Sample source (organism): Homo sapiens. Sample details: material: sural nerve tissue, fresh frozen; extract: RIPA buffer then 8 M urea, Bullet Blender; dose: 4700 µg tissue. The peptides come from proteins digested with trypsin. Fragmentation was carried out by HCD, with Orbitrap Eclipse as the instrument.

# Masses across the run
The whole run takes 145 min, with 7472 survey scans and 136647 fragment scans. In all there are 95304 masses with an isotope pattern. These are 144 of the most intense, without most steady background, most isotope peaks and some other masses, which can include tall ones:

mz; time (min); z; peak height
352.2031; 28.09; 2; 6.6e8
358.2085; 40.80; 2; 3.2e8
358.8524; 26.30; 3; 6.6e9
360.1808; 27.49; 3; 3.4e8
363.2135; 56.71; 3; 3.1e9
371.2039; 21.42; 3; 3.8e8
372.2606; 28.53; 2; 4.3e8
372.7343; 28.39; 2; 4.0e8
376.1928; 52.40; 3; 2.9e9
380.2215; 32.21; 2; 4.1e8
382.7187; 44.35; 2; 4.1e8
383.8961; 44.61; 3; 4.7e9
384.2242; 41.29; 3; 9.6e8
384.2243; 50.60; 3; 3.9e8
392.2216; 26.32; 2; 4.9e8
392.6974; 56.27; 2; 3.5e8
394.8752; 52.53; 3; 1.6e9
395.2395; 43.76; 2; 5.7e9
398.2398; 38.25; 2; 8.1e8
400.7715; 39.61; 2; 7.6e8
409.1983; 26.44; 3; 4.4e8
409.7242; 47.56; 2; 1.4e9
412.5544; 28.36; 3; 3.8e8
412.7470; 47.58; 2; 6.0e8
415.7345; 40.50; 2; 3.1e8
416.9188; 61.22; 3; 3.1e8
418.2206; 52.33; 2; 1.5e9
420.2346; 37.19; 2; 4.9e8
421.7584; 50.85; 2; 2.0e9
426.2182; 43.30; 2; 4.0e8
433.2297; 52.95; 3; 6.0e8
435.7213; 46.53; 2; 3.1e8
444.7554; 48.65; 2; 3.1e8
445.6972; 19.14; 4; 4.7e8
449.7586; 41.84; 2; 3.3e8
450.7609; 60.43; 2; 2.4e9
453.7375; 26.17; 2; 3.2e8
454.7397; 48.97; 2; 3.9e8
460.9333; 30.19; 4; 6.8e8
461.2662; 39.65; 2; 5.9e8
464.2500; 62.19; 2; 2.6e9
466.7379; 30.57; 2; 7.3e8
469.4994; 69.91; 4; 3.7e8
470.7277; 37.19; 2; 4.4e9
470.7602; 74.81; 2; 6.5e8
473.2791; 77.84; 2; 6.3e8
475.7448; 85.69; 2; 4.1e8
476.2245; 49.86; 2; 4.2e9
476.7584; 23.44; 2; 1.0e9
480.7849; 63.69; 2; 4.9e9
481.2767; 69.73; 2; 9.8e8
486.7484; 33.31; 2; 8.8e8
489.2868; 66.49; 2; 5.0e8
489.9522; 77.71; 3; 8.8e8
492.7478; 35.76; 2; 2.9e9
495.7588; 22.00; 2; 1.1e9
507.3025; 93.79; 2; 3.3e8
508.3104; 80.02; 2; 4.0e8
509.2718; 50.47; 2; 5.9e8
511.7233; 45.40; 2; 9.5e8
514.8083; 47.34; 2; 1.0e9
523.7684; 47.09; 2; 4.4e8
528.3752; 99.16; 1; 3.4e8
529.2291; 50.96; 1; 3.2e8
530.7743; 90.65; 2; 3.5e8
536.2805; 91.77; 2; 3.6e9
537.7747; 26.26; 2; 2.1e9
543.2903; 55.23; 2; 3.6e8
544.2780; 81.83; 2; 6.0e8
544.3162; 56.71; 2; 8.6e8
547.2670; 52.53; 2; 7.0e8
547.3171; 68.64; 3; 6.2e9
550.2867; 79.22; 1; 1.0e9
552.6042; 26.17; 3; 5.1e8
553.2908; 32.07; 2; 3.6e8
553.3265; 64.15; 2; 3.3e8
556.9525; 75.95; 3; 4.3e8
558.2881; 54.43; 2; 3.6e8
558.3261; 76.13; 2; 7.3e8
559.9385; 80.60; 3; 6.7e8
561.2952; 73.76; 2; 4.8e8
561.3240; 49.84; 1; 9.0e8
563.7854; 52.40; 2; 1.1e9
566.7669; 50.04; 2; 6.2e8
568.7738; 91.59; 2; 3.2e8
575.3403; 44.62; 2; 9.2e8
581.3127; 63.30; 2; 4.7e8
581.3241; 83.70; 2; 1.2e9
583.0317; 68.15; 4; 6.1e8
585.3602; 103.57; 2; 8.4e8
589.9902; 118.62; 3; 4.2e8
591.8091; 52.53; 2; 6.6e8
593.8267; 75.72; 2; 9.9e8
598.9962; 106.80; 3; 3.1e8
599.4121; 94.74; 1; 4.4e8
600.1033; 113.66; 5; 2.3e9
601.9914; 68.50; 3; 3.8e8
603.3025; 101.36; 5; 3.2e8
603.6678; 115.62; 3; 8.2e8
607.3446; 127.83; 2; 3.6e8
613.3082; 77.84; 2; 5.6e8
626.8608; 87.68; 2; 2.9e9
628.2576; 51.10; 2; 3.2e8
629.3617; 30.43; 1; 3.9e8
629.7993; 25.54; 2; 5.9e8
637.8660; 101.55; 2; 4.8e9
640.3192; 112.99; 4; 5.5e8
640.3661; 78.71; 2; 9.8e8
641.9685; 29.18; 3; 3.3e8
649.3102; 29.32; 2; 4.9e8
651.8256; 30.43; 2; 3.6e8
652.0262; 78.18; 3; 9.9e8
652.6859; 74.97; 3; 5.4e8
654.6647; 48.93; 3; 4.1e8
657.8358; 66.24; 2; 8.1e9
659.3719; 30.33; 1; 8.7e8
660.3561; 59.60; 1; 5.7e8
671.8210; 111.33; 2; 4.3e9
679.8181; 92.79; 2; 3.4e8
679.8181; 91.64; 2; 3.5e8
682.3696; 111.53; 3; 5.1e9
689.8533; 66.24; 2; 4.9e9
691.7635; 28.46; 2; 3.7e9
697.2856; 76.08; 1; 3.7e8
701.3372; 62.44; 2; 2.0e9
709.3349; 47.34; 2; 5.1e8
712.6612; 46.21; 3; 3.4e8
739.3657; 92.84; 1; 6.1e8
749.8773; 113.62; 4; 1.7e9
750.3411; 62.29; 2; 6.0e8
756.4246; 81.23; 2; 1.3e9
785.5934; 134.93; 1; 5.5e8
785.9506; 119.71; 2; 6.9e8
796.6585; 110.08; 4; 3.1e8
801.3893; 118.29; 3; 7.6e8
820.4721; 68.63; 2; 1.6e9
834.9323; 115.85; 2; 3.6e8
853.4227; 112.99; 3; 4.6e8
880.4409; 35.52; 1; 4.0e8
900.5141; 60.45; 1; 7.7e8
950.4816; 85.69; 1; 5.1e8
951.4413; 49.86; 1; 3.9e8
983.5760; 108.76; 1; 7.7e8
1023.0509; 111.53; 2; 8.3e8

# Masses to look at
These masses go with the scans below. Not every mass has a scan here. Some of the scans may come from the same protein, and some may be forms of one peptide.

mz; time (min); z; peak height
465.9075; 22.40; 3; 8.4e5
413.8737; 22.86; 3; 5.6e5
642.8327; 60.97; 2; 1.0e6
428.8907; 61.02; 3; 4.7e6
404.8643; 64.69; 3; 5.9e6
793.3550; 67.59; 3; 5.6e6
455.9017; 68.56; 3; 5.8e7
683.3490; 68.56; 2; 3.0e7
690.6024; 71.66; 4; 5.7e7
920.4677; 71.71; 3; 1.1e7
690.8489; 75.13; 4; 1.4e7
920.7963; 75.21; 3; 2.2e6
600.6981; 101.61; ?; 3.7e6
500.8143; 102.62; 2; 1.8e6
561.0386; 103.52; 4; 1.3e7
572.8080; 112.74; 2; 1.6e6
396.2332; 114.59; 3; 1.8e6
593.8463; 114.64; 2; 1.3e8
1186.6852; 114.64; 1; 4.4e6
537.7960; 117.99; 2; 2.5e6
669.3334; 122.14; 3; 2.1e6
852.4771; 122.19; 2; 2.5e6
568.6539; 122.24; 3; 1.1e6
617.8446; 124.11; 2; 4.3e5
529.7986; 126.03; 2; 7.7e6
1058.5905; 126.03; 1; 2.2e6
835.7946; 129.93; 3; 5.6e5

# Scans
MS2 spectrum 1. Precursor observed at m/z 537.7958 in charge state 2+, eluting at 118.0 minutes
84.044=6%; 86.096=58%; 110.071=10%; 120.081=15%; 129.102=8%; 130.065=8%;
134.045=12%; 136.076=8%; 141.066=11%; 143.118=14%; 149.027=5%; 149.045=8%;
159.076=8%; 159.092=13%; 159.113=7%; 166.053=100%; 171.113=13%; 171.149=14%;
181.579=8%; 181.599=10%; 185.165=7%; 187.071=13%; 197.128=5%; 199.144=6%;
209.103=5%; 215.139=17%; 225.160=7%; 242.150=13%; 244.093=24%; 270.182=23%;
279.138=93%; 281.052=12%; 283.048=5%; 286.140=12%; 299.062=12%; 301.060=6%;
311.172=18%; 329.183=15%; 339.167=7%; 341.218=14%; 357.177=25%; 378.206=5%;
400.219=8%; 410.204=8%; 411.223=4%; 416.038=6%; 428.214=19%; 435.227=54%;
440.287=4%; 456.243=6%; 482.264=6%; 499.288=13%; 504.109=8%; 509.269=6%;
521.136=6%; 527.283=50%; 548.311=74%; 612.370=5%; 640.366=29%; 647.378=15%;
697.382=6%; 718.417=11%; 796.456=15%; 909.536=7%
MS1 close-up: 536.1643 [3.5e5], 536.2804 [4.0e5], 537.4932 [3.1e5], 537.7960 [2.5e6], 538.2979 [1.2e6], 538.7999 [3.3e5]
Marked peaks: immonium L/I = 86.096 | GL-CO internal = 143.118 | a2+ = 159.076 | y1+ = 166.053 | GL internal = 171.113 | b2+ = 187.071 | y2-CH4SO+ = 215.139 | GLA internal = 242.150 | b3+ = 244.093 | VIG internal = 270.182 | y2+ = 279.138 | DGL internal = 286.140 | a4+ = 329.183 | b4-H2O+ = 339.167 | GLAV internal = 341.218 | b4+ = 357.177 | y3+ = 378.206 | a5+ = 400.219 | b5-H2O+ = 410.204 | b5+ = 428.214 | y4+ = 435.227 | a6+ = 499.288 | b6-H2O+ = 509.269 | b6+ = 527.283 | y5+ = 548.311 | a7+ = 612.370 | b7+ = 640.366 | y6+ = 647.378 | b8+ = 697.382 | y7+ = 718.417 | b9+ = 796.456 | b10+ = 909.536
Proposed sequence: ADGLAVIGVLM(ox), confident
Protein: Carbonic anhydrase 1 (CA1, P00915)

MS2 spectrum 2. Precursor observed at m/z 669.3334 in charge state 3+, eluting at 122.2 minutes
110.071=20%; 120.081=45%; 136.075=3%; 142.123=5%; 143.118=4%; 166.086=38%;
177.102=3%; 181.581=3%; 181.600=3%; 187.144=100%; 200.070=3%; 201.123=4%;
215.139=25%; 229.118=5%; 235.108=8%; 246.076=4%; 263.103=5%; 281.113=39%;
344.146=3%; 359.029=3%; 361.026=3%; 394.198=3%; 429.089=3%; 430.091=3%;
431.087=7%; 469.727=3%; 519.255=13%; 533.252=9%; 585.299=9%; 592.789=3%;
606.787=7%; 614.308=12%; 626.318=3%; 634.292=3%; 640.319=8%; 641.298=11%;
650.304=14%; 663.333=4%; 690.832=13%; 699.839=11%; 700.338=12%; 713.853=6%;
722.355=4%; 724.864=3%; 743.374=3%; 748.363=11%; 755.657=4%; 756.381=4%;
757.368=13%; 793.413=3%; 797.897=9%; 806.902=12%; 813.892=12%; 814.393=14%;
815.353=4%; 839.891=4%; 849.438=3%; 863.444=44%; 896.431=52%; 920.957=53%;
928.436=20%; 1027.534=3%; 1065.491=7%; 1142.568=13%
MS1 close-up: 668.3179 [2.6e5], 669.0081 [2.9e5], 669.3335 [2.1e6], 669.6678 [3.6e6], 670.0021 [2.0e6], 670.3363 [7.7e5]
Marked peaks: immonium H = 110.071 | immonium F = 120.081 | y1+ = 166.086 | a2+ = 187.144 | LD-CO internal = 201.123 | b2+ = 215.139 | LD internal = 229.118 | FS internal = 235.108 | y2-H2O+ = 263.103 | y2+ = 281.113 | LDD internal = 344.146 | y3+ = 394.198 | b11++ = 640.319 | prec-H2O+++ = 663.333 | b12++ = 713.853 | y12++ = 724.864 | b13-H2O++ = 748.363 | b13++ = 757.368 | b14-H2O++ = 797.897 | b14++ = 806.902 | y14++ = 839.891 | b15++ = 863.444 | y15++ = 896.431 | b16++ = 920.957 | b9+ = 1027.534 | b10+ = 1142.568
Proposed sequence: TILDDLRAEDHFSVIDF, confident
Protein: Inter-alpha-trypsin inhibitor heavy chain H2 (ITIH2, P19823)

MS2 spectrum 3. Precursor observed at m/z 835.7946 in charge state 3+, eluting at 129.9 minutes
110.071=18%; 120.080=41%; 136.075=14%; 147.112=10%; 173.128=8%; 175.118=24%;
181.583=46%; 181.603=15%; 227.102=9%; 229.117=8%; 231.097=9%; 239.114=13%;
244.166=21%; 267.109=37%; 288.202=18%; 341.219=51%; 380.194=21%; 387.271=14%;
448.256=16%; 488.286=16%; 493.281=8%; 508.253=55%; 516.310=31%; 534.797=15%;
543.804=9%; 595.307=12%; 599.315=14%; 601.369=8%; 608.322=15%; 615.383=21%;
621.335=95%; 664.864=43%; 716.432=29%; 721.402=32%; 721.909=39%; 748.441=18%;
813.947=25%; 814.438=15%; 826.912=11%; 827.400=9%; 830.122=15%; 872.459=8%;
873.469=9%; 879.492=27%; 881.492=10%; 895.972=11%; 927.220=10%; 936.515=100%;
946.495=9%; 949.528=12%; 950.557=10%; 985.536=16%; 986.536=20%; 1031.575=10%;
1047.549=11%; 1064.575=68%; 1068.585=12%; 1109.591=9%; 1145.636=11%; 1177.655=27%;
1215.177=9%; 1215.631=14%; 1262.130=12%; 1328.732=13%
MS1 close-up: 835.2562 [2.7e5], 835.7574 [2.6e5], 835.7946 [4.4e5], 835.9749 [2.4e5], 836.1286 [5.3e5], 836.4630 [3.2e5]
Marked peaks: immonium H = 110.071 | immonium Y = 136.075 | y1+ = 175.118 | VE internal = 229.117 | TE internal = 231.097 | a2+ = 239.114 | b2+ = 267.109 | y2+ = 288.202 | b3+ = 380.194 | y3+ = 387.271 | b9++ = 493.281 | b4+ = 508.253 | y4+ = 516.310 | b10-H2O++ = 534.797 | b10++ = 543.804 | PPGLTE internal = 595.307 | b11-H2O++ = 599.315 | b11++ = 608.322 | y5+ = 615.383 | b5+ = 621.335 | b12++ = 664.864 | y6+ = 716.432 | b13++ = 721.402 | b13++ 13C = 721.909 | b15++ = 813.947 | prec-NH3+++ = 830.122 | b8+ = 872.459 | y7+ = 879.492 | y8+ = 936.515 | b9+ = 985.536 | b18-H2O++ = 986.536 | y9-NH3+ = 1047.549 | y9+ = 1064.575 | b10-H2O+ = 1068.585 | b20++ = 1109.591 | y10+ = 1177.655 | b11+ = 1215.631 | b12+ = 1328.732
Proposed sequence: (ac)-SHIQIPPGLTELLQGYTVEVLR, confident
Protein: cAMP-dependent protein kinase type II-alpha regulatory subunit (PRKAR2A, P13861)

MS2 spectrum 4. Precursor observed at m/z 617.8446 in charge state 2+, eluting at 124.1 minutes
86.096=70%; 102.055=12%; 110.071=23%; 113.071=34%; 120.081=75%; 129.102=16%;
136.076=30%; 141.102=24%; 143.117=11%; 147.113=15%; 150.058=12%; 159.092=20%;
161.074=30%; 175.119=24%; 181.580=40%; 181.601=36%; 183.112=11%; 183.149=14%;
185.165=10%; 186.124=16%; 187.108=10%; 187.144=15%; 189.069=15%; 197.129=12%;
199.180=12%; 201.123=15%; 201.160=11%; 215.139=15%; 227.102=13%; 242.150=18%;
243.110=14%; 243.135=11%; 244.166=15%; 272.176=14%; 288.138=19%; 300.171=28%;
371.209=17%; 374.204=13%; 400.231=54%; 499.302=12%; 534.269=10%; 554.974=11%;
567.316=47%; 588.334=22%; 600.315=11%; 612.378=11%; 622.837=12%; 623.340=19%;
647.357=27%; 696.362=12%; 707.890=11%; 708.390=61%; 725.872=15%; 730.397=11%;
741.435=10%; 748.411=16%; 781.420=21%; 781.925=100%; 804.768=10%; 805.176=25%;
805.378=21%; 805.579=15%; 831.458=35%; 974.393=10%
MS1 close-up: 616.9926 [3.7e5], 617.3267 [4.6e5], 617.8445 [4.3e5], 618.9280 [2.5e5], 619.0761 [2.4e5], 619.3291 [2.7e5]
Marked peaks: immonium L/I = 86.096 | immonium Y = 136.076 | immonium W = 159.092 | y2-H2O+ = 242.150 | y2-NH3+ = 243.135 | a2+ = 272.176 | b2+ = 300.171 | b3+ = 371.209 | y3+ = 374.204 | b4+ = 534.269 | y5+ = 588.334 | b5+ = 647.357 | b6-H2O+ = 730.397 | b6+ = 748.411
Proposed sequence: LWAYLTINQL, fairly confident
Protein: Inter-alpha-trypsin inhibitor heavy chain H2 (ITIH2, P19823)

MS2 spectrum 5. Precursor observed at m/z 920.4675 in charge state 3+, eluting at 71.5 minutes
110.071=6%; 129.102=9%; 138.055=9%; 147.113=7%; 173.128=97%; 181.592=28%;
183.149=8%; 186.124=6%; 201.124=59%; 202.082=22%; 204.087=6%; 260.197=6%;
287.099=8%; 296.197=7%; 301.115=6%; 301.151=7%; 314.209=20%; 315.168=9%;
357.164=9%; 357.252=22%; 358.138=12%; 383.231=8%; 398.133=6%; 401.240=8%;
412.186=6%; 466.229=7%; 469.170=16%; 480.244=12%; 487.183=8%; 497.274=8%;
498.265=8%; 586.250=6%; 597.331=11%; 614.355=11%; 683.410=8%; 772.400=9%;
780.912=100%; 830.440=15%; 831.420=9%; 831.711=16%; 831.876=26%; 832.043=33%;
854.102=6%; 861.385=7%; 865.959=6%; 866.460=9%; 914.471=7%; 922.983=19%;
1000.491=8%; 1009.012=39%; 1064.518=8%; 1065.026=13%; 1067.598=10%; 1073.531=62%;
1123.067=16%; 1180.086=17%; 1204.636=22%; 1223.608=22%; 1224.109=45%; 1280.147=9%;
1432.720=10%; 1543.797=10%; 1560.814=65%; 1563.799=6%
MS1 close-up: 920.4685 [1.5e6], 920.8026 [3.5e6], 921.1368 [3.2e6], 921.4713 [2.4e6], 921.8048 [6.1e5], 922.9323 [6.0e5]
Marked peaks: immonium H = 110.071 | y1-H2O+ = 129.102 | y1+ = 147.113 | a2+ = 173.128 | b2+ = 201.124 | SN internal = 202.082 | y2+ = 260.197 | GDN internal = 287.099 | b3-H2O+ = 296.197 | DNA internal = 301.115 | SNV internal = 301.151 | b3+ = 314.209 | LSN internal = 315.168 | y3+ = 357.252 | GDNA internal = 358.138 | b4-H2O+ = 383.231 | b4+ = 401.240 | b5-H2O+ = 497.274 | b5-NH3+ = 498.265 | b6-NH3+ = 597.331 | b6+ = 614.355 | y6+ = 683.410 | y13-NH3++ = 772.400 | y13++ = 780.912 | y14++ = 830.440 | y15++ = 865.959 | y15++ 13C = 866.460 | prec-H2O+++ = 914.471 | y16++ = 922.983 | y18-NH3++ = 1000.491 | y18++ = 1009.012 | y19-H2O++ = 1064.518 | y19-NH3++ = 1065.026 | y9+ = 1067.598 | y19++ = 1073.531 | y20++ = 1123.067 | y21++ = 1180.086 | y22++ = 1223.608 | y22++ 13C = 1224.109 | y23++ = 1280.147 | y13-NH3+ = 1543.797 | y13+ = 1560.814
Proposed sequence: SLLSNVEGDNAVPMQHNNRPTQPLK, confident
Protein: Carbonic anhydrase 1 (CA1, P00915)

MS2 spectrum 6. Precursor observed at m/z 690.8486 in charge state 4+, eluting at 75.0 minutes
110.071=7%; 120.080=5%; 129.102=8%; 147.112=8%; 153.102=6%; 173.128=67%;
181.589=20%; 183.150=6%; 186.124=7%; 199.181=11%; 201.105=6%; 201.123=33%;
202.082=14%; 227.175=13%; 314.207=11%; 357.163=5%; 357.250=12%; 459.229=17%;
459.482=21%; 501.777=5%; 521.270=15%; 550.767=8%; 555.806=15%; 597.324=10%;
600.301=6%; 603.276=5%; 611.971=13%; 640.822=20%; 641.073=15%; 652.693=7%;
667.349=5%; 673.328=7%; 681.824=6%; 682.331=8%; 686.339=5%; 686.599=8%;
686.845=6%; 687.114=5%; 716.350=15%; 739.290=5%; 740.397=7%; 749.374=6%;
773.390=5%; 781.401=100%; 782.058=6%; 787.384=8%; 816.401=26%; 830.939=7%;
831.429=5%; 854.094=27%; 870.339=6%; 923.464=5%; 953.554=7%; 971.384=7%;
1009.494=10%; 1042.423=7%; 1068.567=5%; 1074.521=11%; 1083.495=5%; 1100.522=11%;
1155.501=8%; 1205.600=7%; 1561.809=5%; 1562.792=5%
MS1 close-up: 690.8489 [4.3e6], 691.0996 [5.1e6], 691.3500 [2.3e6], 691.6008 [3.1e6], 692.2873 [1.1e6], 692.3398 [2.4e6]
Compared with scan 5, the neutral mass is about 0.98 Da heavier. The peaks in common include that scan's b2+, b3+, y1+ and y3+. Moved by the same mass, divided by the ion's charge: that scan's y9+ to 1068.567, y13+ to 1561.809, y13++ to 781.401, y14++ to 830.939, y16++ to 923.464.
Marked peaks: immonium H = 110.071 | y1-H2O+ = 129.102 | y1+ = 147.112 | a2+ = 173.128 | LL-CO internal = 199.181 | b2+ = 201.123 | SN internal = 202.082 | LL internal = 227.175 | b3+ = 314.207 | y3+ = 357.250 | y13+++ = 521.270 | b6-NH3+ = 597.324 | y23++++ = 640.822 | y23++++ 13C = 641.073 | y11++ = 667.349 | y18+++ = 673.328 | prec-H2O++++ = 686.339 | prec-NH3++++ = 686.599 | prec-NH3++++ 13C = 686.845 | y19+++ = 716.350 | y20+++ = 749.374 | y13++ = 781.401 | y21+++ = 787.384 | y22+++ = 816.401 | y14++ = 830.939 | y23+++ = 854.094 | y16++ = 923.464 | y8+ = 953.554 | y18++ = 1009.494 | y9+ = 1068.567 | b11-NH3+ = 1083.495 | b11+ = 1100.522 | y13+ = 1561.809
Proposed sequence: SLLSNVEGDNAVPMQHN(deam)NRPTQPLK, fairly confident; SLLSNVEGDNAVPMQ(deam)HNNRPTQPLK, doubtful; SLLSNVEGDNAVPMQHNN(deam)RPTQPLK, doubtful
The doubt is over which residue is modified.
Protein: Carbonic anhydrase 1 (CA1, P00915)

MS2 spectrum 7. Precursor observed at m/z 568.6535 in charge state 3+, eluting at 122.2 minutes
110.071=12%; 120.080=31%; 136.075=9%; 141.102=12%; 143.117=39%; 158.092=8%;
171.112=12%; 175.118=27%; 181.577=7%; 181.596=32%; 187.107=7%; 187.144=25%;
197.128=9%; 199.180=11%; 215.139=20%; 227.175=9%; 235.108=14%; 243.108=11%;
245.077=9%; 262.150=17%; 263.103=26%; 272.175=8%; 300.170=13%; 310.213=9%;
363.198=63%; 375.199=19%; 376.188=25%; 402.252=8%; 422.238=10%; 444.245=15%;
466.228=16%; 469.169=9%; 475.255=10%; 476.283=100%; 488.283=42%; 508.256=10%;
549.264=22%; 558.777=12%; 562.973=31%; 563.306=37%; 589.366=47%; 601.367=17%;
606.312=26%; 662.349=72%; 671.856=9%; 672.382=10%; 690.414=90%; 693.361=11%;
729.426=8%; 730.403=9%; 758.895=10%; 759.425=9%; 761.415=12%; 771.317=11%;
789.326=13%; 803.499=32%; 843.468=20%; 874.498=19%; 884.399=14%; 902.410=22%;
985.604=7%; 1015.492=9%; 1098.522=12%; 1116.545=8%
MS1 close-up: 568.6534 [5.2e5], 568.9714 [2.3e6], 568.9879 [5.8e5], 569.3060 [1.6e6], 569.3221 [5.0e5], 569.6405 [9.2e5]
Marked peaks: immonium Y = 136.075 | y1-NH3+ = 158.092 | y1+ = 175.118 | a2+ = 272.175 | b2+ = 300.170 | y3+ = 375.199 | y7++ = 422.238 | y4+ = 488.283 | y5+ = 601.367 | y6+ = 729.426 | y7+ = 843.468
Proposed sequence: LWAYLTINQLLAER, confident
Protein: Inter-alpha-trypsin inhibitor heavy chain H2 (ITIH2, P19823)
Further peaks fit a co-eluting peptide: GLGTDEESILTLLTSR [z=3] - b2+ = 171.112 | y2+ = 262.150 | y3+ = 363.198 | y4+ = 476.283 | y5+ = 589.366 | y6+ = 690.414 | b8+ = 789.326 | y7+ = 803.499 | b9+ = 902.410 | b10+ = 1015.492 | b11+ = 1116.545

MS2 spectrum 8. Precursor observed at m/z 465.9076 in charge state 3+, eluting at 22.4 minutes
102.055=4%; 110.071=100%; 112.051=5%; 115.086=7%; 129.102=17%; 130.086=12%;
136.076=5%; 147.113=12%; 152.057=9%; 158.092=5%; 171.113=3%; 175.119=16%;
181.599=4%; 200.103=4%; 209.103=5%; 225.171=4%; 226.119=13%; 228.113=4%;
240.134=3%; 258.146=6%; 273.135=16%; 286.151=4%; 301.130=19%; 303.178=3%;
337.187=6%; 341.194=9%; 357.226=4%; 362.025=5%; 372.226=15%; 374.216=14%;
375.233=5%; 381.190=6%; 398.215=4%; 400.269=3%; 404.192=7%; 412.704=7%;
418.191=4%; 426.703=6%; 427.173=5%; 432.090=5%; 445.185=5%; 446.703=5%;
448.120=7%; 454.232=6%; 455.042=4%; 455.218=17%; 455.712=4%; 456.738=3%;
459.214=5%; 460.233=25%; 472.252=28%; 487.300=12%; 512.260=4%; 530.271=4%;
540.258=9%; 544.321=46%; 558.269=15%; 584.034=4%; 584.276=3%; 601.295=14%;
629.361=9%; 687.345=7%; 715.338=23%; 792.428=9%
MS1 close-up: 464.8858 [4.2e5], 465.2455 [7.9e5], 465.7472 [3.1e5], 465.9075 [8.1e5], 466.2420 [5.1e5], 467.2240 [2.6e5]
Marked peaks: immonium E = 102.055 | immonium H = 110.071 | y1-NH3+ = 158.092 | GI internal = 171.113 | y1+ = 175.119 | AQ internal = 200.103 | y2-NH3+ = 286.151 | y2+ = 303.178 | y6++ = 341.194 | b3+ = 357.226 | y3+ = 374.216 | y7++ = 398.215 | b7-NH3++ = 418.191 | b7++ = 426.703 | b8-NH3++ = 446.703 | b8++ = 455.218 | prec-NH3+++ = 460.233 | b4+ = 472.252 | y4+ = 487.300 | y5+ = 544.321 | b5+ = 601.295 | a6+ = 687.345 | b6+ = 715.338
Proposed sequence: RLSN(deam)ENHGIAQR, confident
Protein: Inter-alpha-trypsin inhibitor heavy chain H2 (ITIH2, P19823)

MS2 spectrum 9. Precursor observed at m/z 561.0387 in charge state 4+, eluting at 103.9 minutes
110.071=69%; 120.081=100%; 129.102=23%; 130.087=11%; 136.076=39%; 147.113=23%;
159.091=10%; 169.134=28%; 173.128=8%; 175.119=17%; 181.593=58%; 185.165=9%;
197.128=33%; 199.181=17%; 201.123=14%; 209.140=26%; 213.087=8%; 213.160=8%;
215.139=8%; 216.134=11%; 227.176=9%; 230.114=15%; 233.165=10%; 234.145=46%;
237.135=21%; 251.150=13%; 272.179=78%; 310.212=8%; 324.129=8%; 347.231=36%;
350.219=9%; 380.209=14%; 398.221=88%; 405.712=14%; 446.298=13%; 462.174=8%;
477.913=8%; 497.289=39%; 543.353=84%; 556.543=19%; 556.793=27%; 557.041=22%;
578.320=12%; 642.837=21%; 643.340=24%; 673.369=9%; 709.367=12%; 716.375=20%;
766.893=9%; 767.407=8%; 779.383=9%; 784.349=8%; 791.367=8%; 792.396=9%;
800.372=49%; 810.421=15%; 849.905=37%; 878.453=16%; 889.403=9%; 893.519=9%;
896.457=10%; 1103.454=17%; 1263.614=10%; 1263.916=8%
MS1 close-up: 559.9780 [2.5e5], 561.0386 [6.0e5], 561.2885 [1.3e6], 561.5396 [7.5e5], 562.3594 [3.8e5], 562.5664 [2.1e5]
Marked peaks: immonium H = 110.071 | immonium F = 120.081 | y1-H2O+ = 129.102 | y1-NH3+ = 130.087 | y1+ = 147.113 | VP-CO internal = 169.134 | IS-CO internal = 173.128 | VI-CO internal = 185.165 | VP internal = 197.128 | IS internal = 201.123 | HV-CO internal = 209.140 | PD internal = 213.087 | VI internal = 213.160 | y4-NH3++ = 215.139 | y2-H2O+ = 216.134 | a2+ = 233.165 | y2+ = 234.145 | HV internal = 237.135 | LH internal = 251.150 | y5++ = 272.179 | PVI internal = 310.212 | EGH internal = 324.129 | y3+ = 347.231 | y7++ = 350.219 | b3-H2O+ = 380.209 | b3+ = 398.221 | b7++ = 405.712 | y4+ = 446.298 | y13+++ = 477.913 | b4+ = 497.289 | y5+ = 543.353 | prec-H2O++++ = 556.543 | prec-NH3++++ = 556.793 | prec-NH3++++ 13C = 557.041 | y11++ = 578.320 | y12++ = 642.837 | y12++ 13C = 643.340 | b6+ = 709.367 | y13++ = 716.375 | y14++ = 766.893 | b14-H2O++ = 791.367 | b7-H2O+ = 792.396 | b14++ = 800.372 | b7+ = 810.421 | b15++ = 849.905
Proposed sequence: FLHVPDTFEGHFDGVPVISK, confident
Protein: Inter-alpha-trypsin inhibitor heavy chain H2 (ITIH2, P19823)

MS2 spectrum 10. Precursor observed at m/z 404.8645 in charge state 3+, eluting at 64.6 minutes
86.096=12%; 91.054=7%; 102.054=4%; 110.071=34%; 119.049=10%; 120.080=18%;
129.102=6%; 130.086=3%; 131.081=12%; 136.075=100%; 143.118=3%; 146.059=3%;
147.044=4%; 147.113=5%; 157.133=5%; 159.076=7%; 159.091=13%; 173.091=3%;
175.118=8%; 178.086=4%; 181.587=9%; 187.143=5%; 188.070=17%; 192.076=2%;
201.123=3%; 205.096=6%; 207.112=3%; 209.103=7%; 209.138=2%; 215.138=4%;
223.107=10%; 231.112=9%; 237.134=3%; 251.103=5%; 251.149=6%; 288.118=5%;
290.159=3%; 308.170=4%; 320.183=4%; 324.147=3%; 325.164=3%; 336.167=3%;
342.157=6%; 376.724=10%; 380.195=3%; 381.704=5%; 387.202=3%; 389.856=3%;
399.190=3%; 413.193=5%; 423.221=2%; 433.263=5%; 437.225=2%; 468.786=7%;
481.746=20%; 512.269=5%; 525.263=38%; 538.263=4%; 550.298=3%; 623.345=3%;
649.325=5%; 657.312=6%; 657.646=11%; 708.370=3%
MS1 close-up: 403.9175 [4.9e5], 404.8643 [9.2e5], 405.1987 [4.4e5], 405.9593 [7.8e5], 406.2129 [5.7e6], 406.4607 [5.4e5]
Marked peaks: immonium L/I = 86.096 | immonium E = 102.054 | immonium H = 110.071 | SA-CO internal = 131.081 | immonium Y = 136.075 | SA internal = 159.076 | immonium W = 159.091 | y1+ = 205.096 | AH internal = 209.103 | HV-CO internal = 209.138 | a2+ = 223.107 | HV internal = 237.134 | b2+ = 251.103 | LH internal = 251.149 | SAE internal = 288.118 | HVA internal = 308.170 | y2-H2O+ = 324.147 | y5++ = 325.164 | y2+ = 342.157 | ELH internal = 380.195 | y6++ = 381.704 | prec-NH3+++ = 399.190 | y3+ = 413.193 | y7-H2O++ = 437.225 | y8++ = 481.746 | y9++ = 525.263 | y5+ = 649.325
Proposed sequence: YSAELHVAHW, confident
Protein: Carbonic anhydrase 1 (CA1, P00915)

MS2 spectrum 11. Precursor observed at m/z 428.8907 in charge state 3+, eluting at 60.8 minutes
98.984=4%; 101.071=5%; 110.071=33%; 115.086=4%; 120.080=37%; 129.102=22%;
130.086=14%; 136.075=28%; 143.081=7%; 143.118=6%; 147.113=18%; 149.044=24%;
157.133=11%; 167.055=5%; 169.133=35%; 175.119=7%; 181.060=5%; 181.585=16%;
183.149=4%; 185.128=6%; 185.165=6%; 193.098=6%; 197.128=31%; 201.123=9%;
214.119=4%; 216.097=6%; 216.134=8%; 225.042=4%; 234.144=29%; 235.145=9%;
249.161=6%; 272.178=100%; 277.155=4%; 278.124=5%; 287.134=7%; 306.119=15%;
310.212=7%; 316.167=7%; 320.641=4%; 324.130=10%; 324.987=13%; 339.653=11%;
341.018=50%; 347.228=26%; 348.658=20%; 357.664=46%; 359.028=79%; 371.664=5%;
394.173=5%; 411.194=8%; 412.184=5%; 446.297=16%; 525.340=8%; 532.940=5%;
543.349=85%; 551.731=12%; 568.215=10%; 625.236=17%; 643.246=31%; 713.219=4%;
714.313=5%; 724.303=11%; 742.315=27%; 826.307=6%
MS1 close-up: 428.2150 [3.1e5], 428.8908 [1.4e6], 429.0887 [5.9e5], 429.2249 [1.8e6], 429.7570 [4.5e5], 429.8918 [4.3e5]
Relative to scan 9, this peptide measures about 956.48 Da lighter. The peaks in common include that scan's y1+, y2+, y3+, y4+, y5+ and y5++. Shifted by that mass, divided by the ion's charge: scan 9's b15++ to 371.664 (b7++ here).
Marked peaks: immonium H = 110.071 | immonium F = 120.080 | y1-H2O+ = 129.102 | y1-NH3+ = 130.086 | y1+ = 147.113 | VP-CO internal = 169.133 | VP internal = 197.128 | IS internal = 201.123 | y2-H2O+ = 216.134 | y2+ = 234.144 | y2+ 13C = 235.145 | y5++ = 272.178 | b3-H2O+ = 306.119 | PVI internal = 310.212 | b3+ = 324.130 | y3+ = 347.228 | b7++ = 371.664 | y4+ = 446.297 | y5-H2O+ = 525.340 | y5+ = 543.349 | b5-H2O+ = 568.215 | b6-H2O+ = 625.236 | b6+ = 643.246 | b7-H2O+ = 724.303 | b7+ = 742.315
Proposed sequence: EGHFDGVPVISK, confident
Protein: Inter-alpha-trypsin inhibitor heavy chain H2 (ITIH2, P19823)

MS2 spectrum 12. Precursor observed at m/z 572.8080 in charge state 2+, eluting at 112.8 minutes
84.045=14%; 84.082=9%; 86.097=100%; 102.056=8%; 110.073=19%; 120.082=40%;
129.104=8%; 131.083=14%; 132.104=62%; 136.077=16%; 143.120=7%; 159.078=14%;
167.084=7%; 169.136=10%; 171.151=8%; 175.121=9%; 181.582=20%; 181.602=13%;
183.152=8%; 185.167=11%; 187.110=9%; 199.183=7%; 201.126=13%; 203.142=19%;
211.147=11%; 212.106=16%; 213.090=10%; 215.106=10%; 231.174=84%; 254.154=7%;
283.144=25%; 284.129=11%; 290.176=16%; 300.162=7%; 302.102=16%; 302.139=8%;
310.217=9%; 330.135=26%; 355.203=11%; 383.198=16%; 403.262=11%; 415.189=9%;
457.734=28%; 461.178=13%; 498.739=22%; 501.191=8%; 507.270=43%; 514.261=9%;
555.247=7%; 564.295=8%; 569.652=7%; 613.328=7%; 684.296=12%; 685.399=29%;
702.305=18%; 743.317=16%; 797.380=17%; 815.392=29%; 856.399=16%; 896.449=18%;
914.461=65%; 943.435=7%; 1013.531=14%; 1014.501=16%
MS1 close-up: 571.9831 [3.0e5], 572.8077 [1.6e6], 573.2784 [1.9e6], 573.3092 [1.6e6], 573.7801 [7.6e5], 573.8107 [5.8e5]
Marked peaks: immonium E-H2O = 84.045 | immonium L/I = 86.097 | a1+ = 102.056 | y1+ = 132.104 | VD-CO internal = 187.110 | b2-H2O+ = 213.090 | VD internal = 215.106 | y2+ = 231.174 | b3-H2O+ = 284.129 | GEL internal = 300.162 | DGE internal = 302.102 | b3+ = 302.139 | b4-H2O+ = 383.198 | DGEL internal = 415.189 | b6-H2O+ = 555.247 | b7-H2O+ = 684.296 | b7+ = 702.305 | b8-H2O+ = 797.380 | b8+ = 815.392 | b9-H2O+ = 896.449 | b9+ = 914.461 | b10+ = 1013.531
Proposed sequence: ETAVDGELVVL, confident
Protein: Inter-alpha-trypsin inhibitor heavy chain H2 (ITIH2, P19823)

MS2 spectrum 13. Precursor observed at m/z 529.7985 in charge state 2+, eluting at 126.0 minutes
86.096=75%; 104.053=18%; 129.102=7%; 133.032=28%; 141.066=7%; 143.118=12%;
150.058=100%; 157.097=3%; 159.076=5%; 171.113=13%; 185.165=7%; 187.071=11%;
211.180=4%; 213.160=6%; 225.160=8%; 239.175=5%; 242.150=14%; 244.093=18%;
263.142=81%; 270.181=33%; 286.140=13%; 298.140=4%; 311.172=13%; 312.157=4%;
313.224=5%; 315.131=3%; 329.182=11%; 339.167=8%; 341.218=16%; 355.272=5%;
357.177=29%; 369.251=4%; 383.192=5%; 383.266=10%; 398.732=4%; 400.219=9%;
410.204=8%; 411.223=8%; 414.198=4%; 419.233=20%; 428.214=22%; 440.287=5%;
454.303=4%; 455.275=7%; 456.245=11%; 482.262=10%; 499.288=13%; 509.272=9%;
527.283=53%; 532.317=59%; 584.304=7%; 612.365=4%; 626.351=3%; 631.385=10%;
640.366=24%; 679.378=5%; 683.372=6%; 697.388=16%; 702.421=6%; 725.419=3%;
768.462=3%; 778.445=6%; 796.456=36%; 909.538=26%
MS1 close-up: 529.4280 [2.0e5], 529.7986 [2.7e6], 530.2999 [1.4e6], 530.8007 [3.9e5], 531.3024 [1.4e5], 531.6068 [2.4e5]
Compared with scan 1, the neutral mass is about 15.99 Da lighter. Shared peaks include scan 1's b3+, b4+, b5+, b6+, b7+, b8+, b9+ and b10+. Shifted by that mass: scan 1's y1+ to 150.058, y2+ to 263.142, y4+ to 419.233, y5+ to 532.317, y6+ to 631.385.
Marked peaks: immonium L/I = 86.096 | immonium M = 104.053 | GV-CO internal = 129.102 | GL-CO internal = 143.118 | y1+ = 150.058 | GV internal = 157.097 | a2+ = 159.076 | GL internal = 171.113 | VI-CO internal = 185.165 | b2+ = 187.071 | VI internal = 213.160 | GLA internal = 242.150 | b3+ = 244.093 | y2+ = 263.142 | VIG internal = 270.181 | DGL internal = 286.140 | a4+ = 329.182 | b4-H2O+ = 339.167 | GLAV internal = 341.218 | b4+ = 357.177 | VIGV internal = 369.251 | IGVL internal = 383.266 | a5+ = 400.219 | b5-H2O+ = 410.204 | y4+ = 419.233 | b5+ = 428.214 | a6+ = 499.288 | b6-H2O+ = 509.272 | b6+ = 527.283 | y5+ = 532.317 | y6+ = 631.385 | b7+ = 640.366 | b8-H2O+ = 679.378 | b8+ = 697.388 | y7+ = 702.421 | a9+ = 768.462 | b9-H2O+ = 778.445 | b9+ = 796.456 | b10+ = 909.538
Proposed sequence: ADGLAVIGVLM, confident
Protein: Carbonic anhydrase 1 (CA1, P00915)

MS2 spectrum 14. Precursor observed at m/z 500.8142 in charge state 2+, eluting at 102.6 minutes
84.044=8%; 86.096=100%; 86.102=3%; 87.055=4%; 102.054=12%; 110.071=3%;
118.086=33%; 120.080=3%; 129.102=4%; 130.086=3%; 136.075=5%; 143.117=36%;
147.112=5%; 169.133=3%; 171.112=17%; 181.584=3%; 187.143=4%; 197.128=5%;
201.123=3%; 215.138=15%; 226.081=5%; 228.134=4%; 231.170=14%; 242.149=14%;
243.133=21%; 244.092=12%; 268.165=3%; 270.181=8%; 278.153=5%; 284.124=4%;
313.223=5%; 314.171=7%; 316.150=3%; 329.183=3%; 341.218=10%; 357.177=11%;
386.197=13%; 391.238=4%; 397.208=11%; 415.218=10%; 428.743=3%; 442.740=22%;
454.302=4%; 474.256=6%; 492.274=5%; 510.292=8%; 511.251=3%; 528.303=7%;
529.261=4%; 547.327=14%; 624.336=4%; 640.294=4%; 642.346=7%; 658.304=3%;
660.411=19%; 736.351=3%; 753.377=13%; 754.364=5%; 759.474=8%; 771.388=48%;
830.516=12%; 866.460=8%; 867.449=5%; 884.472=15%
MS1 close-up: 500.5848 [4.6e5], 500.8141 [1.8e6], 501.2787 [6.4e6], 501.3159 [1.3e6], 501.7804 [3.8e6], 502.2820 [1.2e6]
Marked peaks: immonium L/I = 86.096 | y1-H2O+ = 129.102 | y1-NH3+ = 130.086 | a2+ = 143.117 | y1+ = 147.112 | b2+ = 171.112 | b3+ = 242.149 | VIG internal = 270.181 | y2+ = 278.153 | a4+ = 313.223 | b4+ = 341.218 | y3+ = 391.238 | b5+ = 454.302 | y5+ = 547.327 | y6+ = 660.411 | y7+ = 759.474 | y8+ = 830.516
Proposed sequence: GLAVIGVLMK, confident
Protein: Carbonic anhydrase 1 (CA1, P00915)

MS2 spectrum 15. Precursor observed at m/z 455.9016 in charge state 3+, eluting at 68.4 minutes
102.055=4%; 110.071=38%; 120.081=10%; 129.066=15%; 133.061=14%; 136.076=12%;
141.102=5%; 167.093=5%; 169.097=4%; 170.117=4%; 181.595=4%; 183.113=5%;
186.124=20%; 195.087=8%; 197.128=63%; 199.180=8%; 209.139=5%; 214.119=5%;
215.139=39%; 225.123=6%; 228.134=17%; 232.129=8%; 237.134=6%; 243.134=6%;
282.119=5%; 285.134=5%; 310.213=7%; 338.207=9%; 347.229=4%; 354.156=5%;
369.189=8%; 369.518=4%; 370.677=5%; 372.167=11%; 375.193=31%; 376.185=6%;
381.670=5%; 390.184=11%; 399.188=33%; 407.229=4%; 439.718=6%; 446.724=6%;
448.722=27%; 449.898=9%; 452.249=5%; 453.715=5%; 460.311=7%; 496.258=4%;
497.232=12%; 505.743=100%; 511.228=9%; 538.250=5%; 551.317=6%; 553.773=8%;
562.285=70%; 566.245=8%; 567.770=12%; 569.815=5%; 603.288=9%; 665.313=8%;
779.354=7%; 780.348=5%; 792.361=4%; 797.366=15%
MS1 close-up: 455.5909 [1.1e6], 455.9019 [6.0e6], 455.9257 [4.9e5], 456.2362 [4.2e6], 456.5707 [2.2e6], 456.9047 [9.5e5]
Marked peaks: a1+ = 102.055 | immonium H = 110.071 | immonium F = 120.081 | y1+ = 133.061 | GH-CO internal = 167.093 | GH internal = 195.087 | HV-CO internal = 209.139 | y2-H2O+ = 214.119 | a2+ = 215.139 | b2-H2O+ = 225.123 | IN internal = 228.134 | y2+ = 232.129 | HV internal = 237.134 | b2+ = 243.134 | GHS internal = 282.119 | FH internal = 285.134 | b3-H2O+ = 338.207 | HSF-H2O internal = 354.156 | y3+ = 369.189 | y6++ = 370.677 | HSF internal = 372.167 | y10+++ = 375.193 | y7-H2O++ = 390.184 | y7++ = 399.188 | y8-H2O++ = 439.718 | y8++ = 448.722 | prec-H2O+++ = 449.898 | b4-H2O+ = 452.249 | y9-NH3++ = 497.232 | y9++ = 505.743 | b5-H2O+ = 551.317 | y10-NH3++ = 553.773 | y10++ = 562.285 | y5+ = 603.288 | y7-H2O+ = 779.354 | y7-NH3+ = 780.348 | y7+ = 797.366
Proposed sequence: EIINVGHSFHVN, confident
Protein: Carbonic anhydrase 1 (CA1, P00915)

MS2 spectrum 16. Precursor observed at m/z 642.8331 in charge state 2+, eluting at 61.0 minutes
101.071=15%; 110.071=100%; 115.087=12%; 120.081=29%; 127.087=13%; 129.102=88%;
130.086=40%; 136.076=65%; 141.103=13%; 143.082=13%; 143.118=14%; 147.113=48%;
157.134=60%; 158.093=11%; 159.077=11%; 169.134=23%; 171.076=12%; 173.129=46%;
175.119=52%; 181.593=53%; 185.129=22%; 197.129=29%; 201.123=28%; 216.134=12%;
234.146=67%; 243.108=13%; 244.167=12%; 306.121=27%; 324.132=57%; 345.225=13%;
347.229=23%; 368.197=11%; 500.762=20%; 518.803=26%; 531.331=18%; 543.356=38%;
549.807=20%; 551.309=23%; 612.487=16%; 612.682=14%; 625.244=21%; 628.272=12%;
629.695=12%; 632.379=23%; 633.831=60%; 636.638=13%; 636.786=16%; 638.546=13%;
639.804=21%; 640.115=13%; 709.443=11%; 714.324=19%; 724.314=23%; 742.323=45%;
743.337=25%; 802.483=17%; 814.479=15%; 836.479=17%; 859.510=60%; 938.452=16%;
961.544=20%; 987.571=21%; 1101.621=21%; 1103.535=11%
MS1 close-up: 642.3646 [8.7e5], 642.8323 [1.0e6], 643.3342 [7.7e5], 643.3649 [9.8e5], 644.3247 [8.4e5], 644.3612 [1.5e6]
Same neutral mass as scan 11, at another charge and at about the same time. Shared peaks include that scan's b3+, b7+, y1+, y2+, y3+ and y5+.
Marked peaks: immonium H = 110.071 | immonium F = 120.081 | y1-H2O+ = 129.102 | y1-NH3+ = 130.086 | y1+ = 147.113 | a2+ = 159.077 | y2-H2O+ = 216.134 | y2+ = 234.146 | b3-H2O+ = 306.121 | b3+ = 324.132 | y3+ = 347.229 | y5+ = 543.356 | y10++ = 549.807 | b6-H2O+ = 625.244 | prec-H2O++ = 633.831 | a7+ = 714.324 | b7-H2O+ = 724.314 | b7+ = 742.323 | y8+ = 814.479 | b9+ = 938.452 | y9+ = 961.544
Proposed sequence: EGHFDGVPVISK, confident
Protein: Inter-alpha-trypsin inhibitor heavy chain H2 (ITIH2, P19823)

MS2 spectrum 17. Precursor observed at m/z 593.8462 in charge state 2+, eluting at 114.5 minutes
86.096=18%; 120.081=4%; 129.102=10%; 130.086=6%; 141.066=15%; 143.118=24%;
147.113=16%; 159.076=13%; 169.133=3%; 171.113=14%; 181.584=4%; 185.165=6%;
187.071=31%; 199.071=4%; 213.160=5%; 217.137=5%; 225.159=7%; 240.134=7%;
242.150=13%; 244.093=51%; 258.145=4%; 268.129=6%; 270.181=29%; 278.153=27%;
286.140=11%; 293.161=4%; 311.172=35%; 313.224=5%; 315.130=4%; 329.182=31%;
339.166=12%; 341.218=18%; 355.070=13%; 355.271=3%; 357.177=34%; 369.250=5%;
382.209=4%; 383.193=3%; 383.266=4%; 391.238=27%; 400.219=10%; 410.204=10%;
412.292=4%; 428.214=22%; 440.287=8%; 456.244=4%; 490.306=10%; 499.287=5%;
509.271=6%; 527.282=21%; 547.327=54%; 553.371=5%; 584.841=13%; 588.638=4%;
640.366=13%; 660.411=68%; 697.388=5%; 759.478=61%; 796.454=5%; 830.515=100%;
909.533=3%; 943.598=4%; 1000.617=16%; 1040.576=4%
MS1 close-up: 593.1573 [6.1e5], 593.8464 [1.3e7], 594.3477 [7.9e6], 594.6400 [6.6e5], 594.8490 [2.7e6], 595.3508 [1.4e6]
Relative to scan 13, this peptide measures about 128.10 Da heavier. Recurring here: that scan's b3+, b4+, b5+, b6+, b7+, b8+, b9+ and b10+. Moved by the same mass: that scan's y1+ to 278.153 (y2+ here), y2+ to 391.238 (y3+ here), y4+ to 547.327 (y5+ here), y5+ to 660.411 (y6+ here), y6+ to 759.478 (y7+ here).
Marked peaks: immonium L/I = 86.096 | y1-H2O+ = 129.102 | y1-NH3+ = 130.086 | GL-CO internal = 143.118 | y1+ = 147.113 | a2+ = 159.076 | GL internal = 171.113 | VI-CO internal = 185.165 | b2+ = 187.071 | VI internal = 213.160 | GLA internal = 242.150 | b3+ = 244.093 | VIG internal = 270.181 | y2+ = 278.153 | DGL internal = 286.140 | a4+ = 329.182 | b4-H2O+ = 339.166 | GLAV internal = 341.218 | b4+ = 357.177 | VIGV internal = 369.250 | IGVL internal = 383.266 | y3+ = 391.238 | a5+ = 400.219 | b5-H2O+ = 410.204 | b5+ = 428.214 | y4+ = 490.306 | a6+ = 499.287 | b6-H2O+ = 509.271 | b6+ = 527.282 | y5+ = 547.327 | prec-H2O++ = 584.841 | b7+ = 640.366 | y6+ = 660.411 | b8+ = 697.388 | y7+ = 759.478 | b9+ = 796.454 | y8+ = 830.515 | b10+ = 909.533 | y9+ = 943.598 | y10+ = 1000.617 | b11+ = 1040.576
Proposed sequence: ADGLAVIGVLMK, confident
Protein: Carbonic anhydrase 1 (CA1, P00915)

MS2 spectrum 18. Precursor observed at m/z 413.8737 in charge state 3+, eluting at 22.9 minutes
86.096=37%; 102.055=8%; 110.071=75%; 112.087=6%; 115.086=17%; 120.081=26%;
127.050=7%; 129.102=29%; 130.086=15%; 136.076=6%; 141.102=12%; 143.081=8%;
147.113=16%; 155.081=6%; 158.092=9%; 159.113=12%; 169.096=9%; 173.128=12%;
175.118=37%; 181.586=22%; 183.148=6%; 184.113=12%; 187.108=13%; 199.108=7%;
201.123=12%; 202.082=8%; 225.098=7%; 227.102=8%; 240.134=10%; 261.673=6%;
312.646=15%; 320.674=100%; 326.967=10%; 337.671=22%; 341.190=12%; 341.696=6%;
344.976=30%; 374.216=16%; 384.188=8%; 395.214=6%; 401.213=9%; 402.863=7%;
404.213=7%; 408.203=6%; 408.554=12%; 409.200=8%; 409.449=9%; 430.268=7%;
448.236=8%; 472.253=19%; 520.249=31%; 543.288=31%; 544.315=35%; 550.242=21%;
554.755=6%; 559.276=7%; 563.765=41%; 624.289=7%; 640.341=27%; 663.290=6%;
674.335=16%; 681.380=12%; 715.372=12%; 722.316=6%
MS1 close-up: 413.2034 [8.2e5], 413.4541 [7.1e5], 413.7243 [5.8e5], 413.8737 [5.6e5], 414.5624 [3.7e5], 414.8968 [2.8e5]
Relative to scan 8, this peptide measures about 156.10 Da lighter. Recurring here: that scan's y1+, y3+, y5+ and y6++. Moved by the same mass: that scan's b3+ to 201.123 (b2+ here).
Marked peaks: immonium L/I = 86.096 | immonium E = 102.055 | immonium H = 110.071 | immonium R-NH3 = 112.087 | y1-NH3+ = 158.092 | a2+ = 173.128 | y1+ = 175.118 | b2+ = 201.123 | y6++ = 341.190 | y3+ = 374.216 | prec-NH3+++ = 408.203 | y9++ = 520.249 | y5+ = 544.315 | y10-H2O++ = 554.755 | y10++ = 563.765 | y6+ = 681.380
Proposed sequence: LSNEN(deam)HGIAQR, tentative; LSN(deam)ENHGIAQR, tentative
The doubt is over which residue is modified.
Protein: Inter-alpha-trypsin inhibitor heavy chain H2 (ITIH2, P19823)

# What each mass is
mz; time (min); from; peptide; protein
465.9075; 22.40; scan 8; RLSN(deam)ENHGIAQR; ITIH2
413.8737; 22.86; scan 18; LSNEN(deam)HGIAQR (site uncertain); ITIH2
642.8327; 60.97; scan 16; EGHFDGVPVISK; ITIH2
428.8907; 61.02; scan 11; EGHFDGVPVISK; ITIH2
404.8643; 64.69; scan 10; YSAELHVAHW; CA1
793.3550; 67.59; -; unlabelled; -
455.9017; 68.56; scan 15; EIINVGHSFHVN; CA1
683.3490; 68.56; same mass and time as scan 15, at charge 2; EIINVGHSFHVN; CA1
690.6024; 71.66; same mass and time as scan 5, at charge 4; SLLSNVEGDNAVPMQHNNRPTQPLK; CA1
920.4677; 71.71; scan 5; SLLSNVEGDNAVPMQHNNRPTQPLK; CA1
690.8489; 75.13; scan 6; SLLSNVEGDNAVPMQHN(deam)NRPTQPLK (site uncertain); CA1
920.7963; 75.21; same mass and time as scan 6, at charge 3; SLLSNVEGDNAVPMQHN(deam)NRPTQPLK (site uncertain); CA1
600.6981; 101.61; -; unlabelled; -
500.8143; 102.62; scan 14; GLAVIGVLMK; CA1
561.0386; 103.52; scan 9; FLHVPDTFEGHFDGVPVISK; ITIH2
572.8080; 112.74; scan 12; ETAVDGELVVL; ITIH2
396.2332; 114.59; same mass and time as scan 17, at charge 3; ADGLAVIGVLMK; CA1
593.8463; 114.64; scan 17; ADGLAVIGVLMK; CA1
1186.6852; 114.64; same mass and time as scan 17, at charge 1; ADGLAVIGVLMK; CA1
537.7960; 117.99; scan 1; ADGLAVIGVLM(ox); CA1
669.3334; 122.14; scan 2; TILDDLRAEDHFSVIDF; ITIH2
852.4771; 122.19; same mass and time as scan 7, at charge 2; LWAYLTINQLLAER; ITIH2
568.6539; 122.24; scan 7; LWAYLTINQLLAER; ITIH2
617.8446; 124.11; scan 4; LWAYLTINQL; ITIH2
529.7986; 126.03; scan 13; ADGLAVIGVLM; CA1
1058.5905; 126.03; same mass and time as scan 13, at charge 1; ADGLAVIGVLM; CA1
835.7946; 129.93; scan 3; (ac)-SHIQIPPGLTELLQGYTVEVLR; PRKAR2A

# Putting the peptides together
- Scans 1, 5, 6, 10, 13, 14, 15 and 17: 6 peptides of Carbonic anhydrase 1 (CA1, P00915). These scans cover residues 59-70, 115-124, 139-150 and 229-253 of its 261 residues.
- Scans 2, 4, 7, 8, 9, 11, 12, 16 and 18: 8 peptides of Inter-alpha-trypsin inhibitor heavy chain H2 (ITIH2, P19823). These scans cover residues 223-242, 266-276, 335-351, 464-475 and 583-596 of its 946 residues.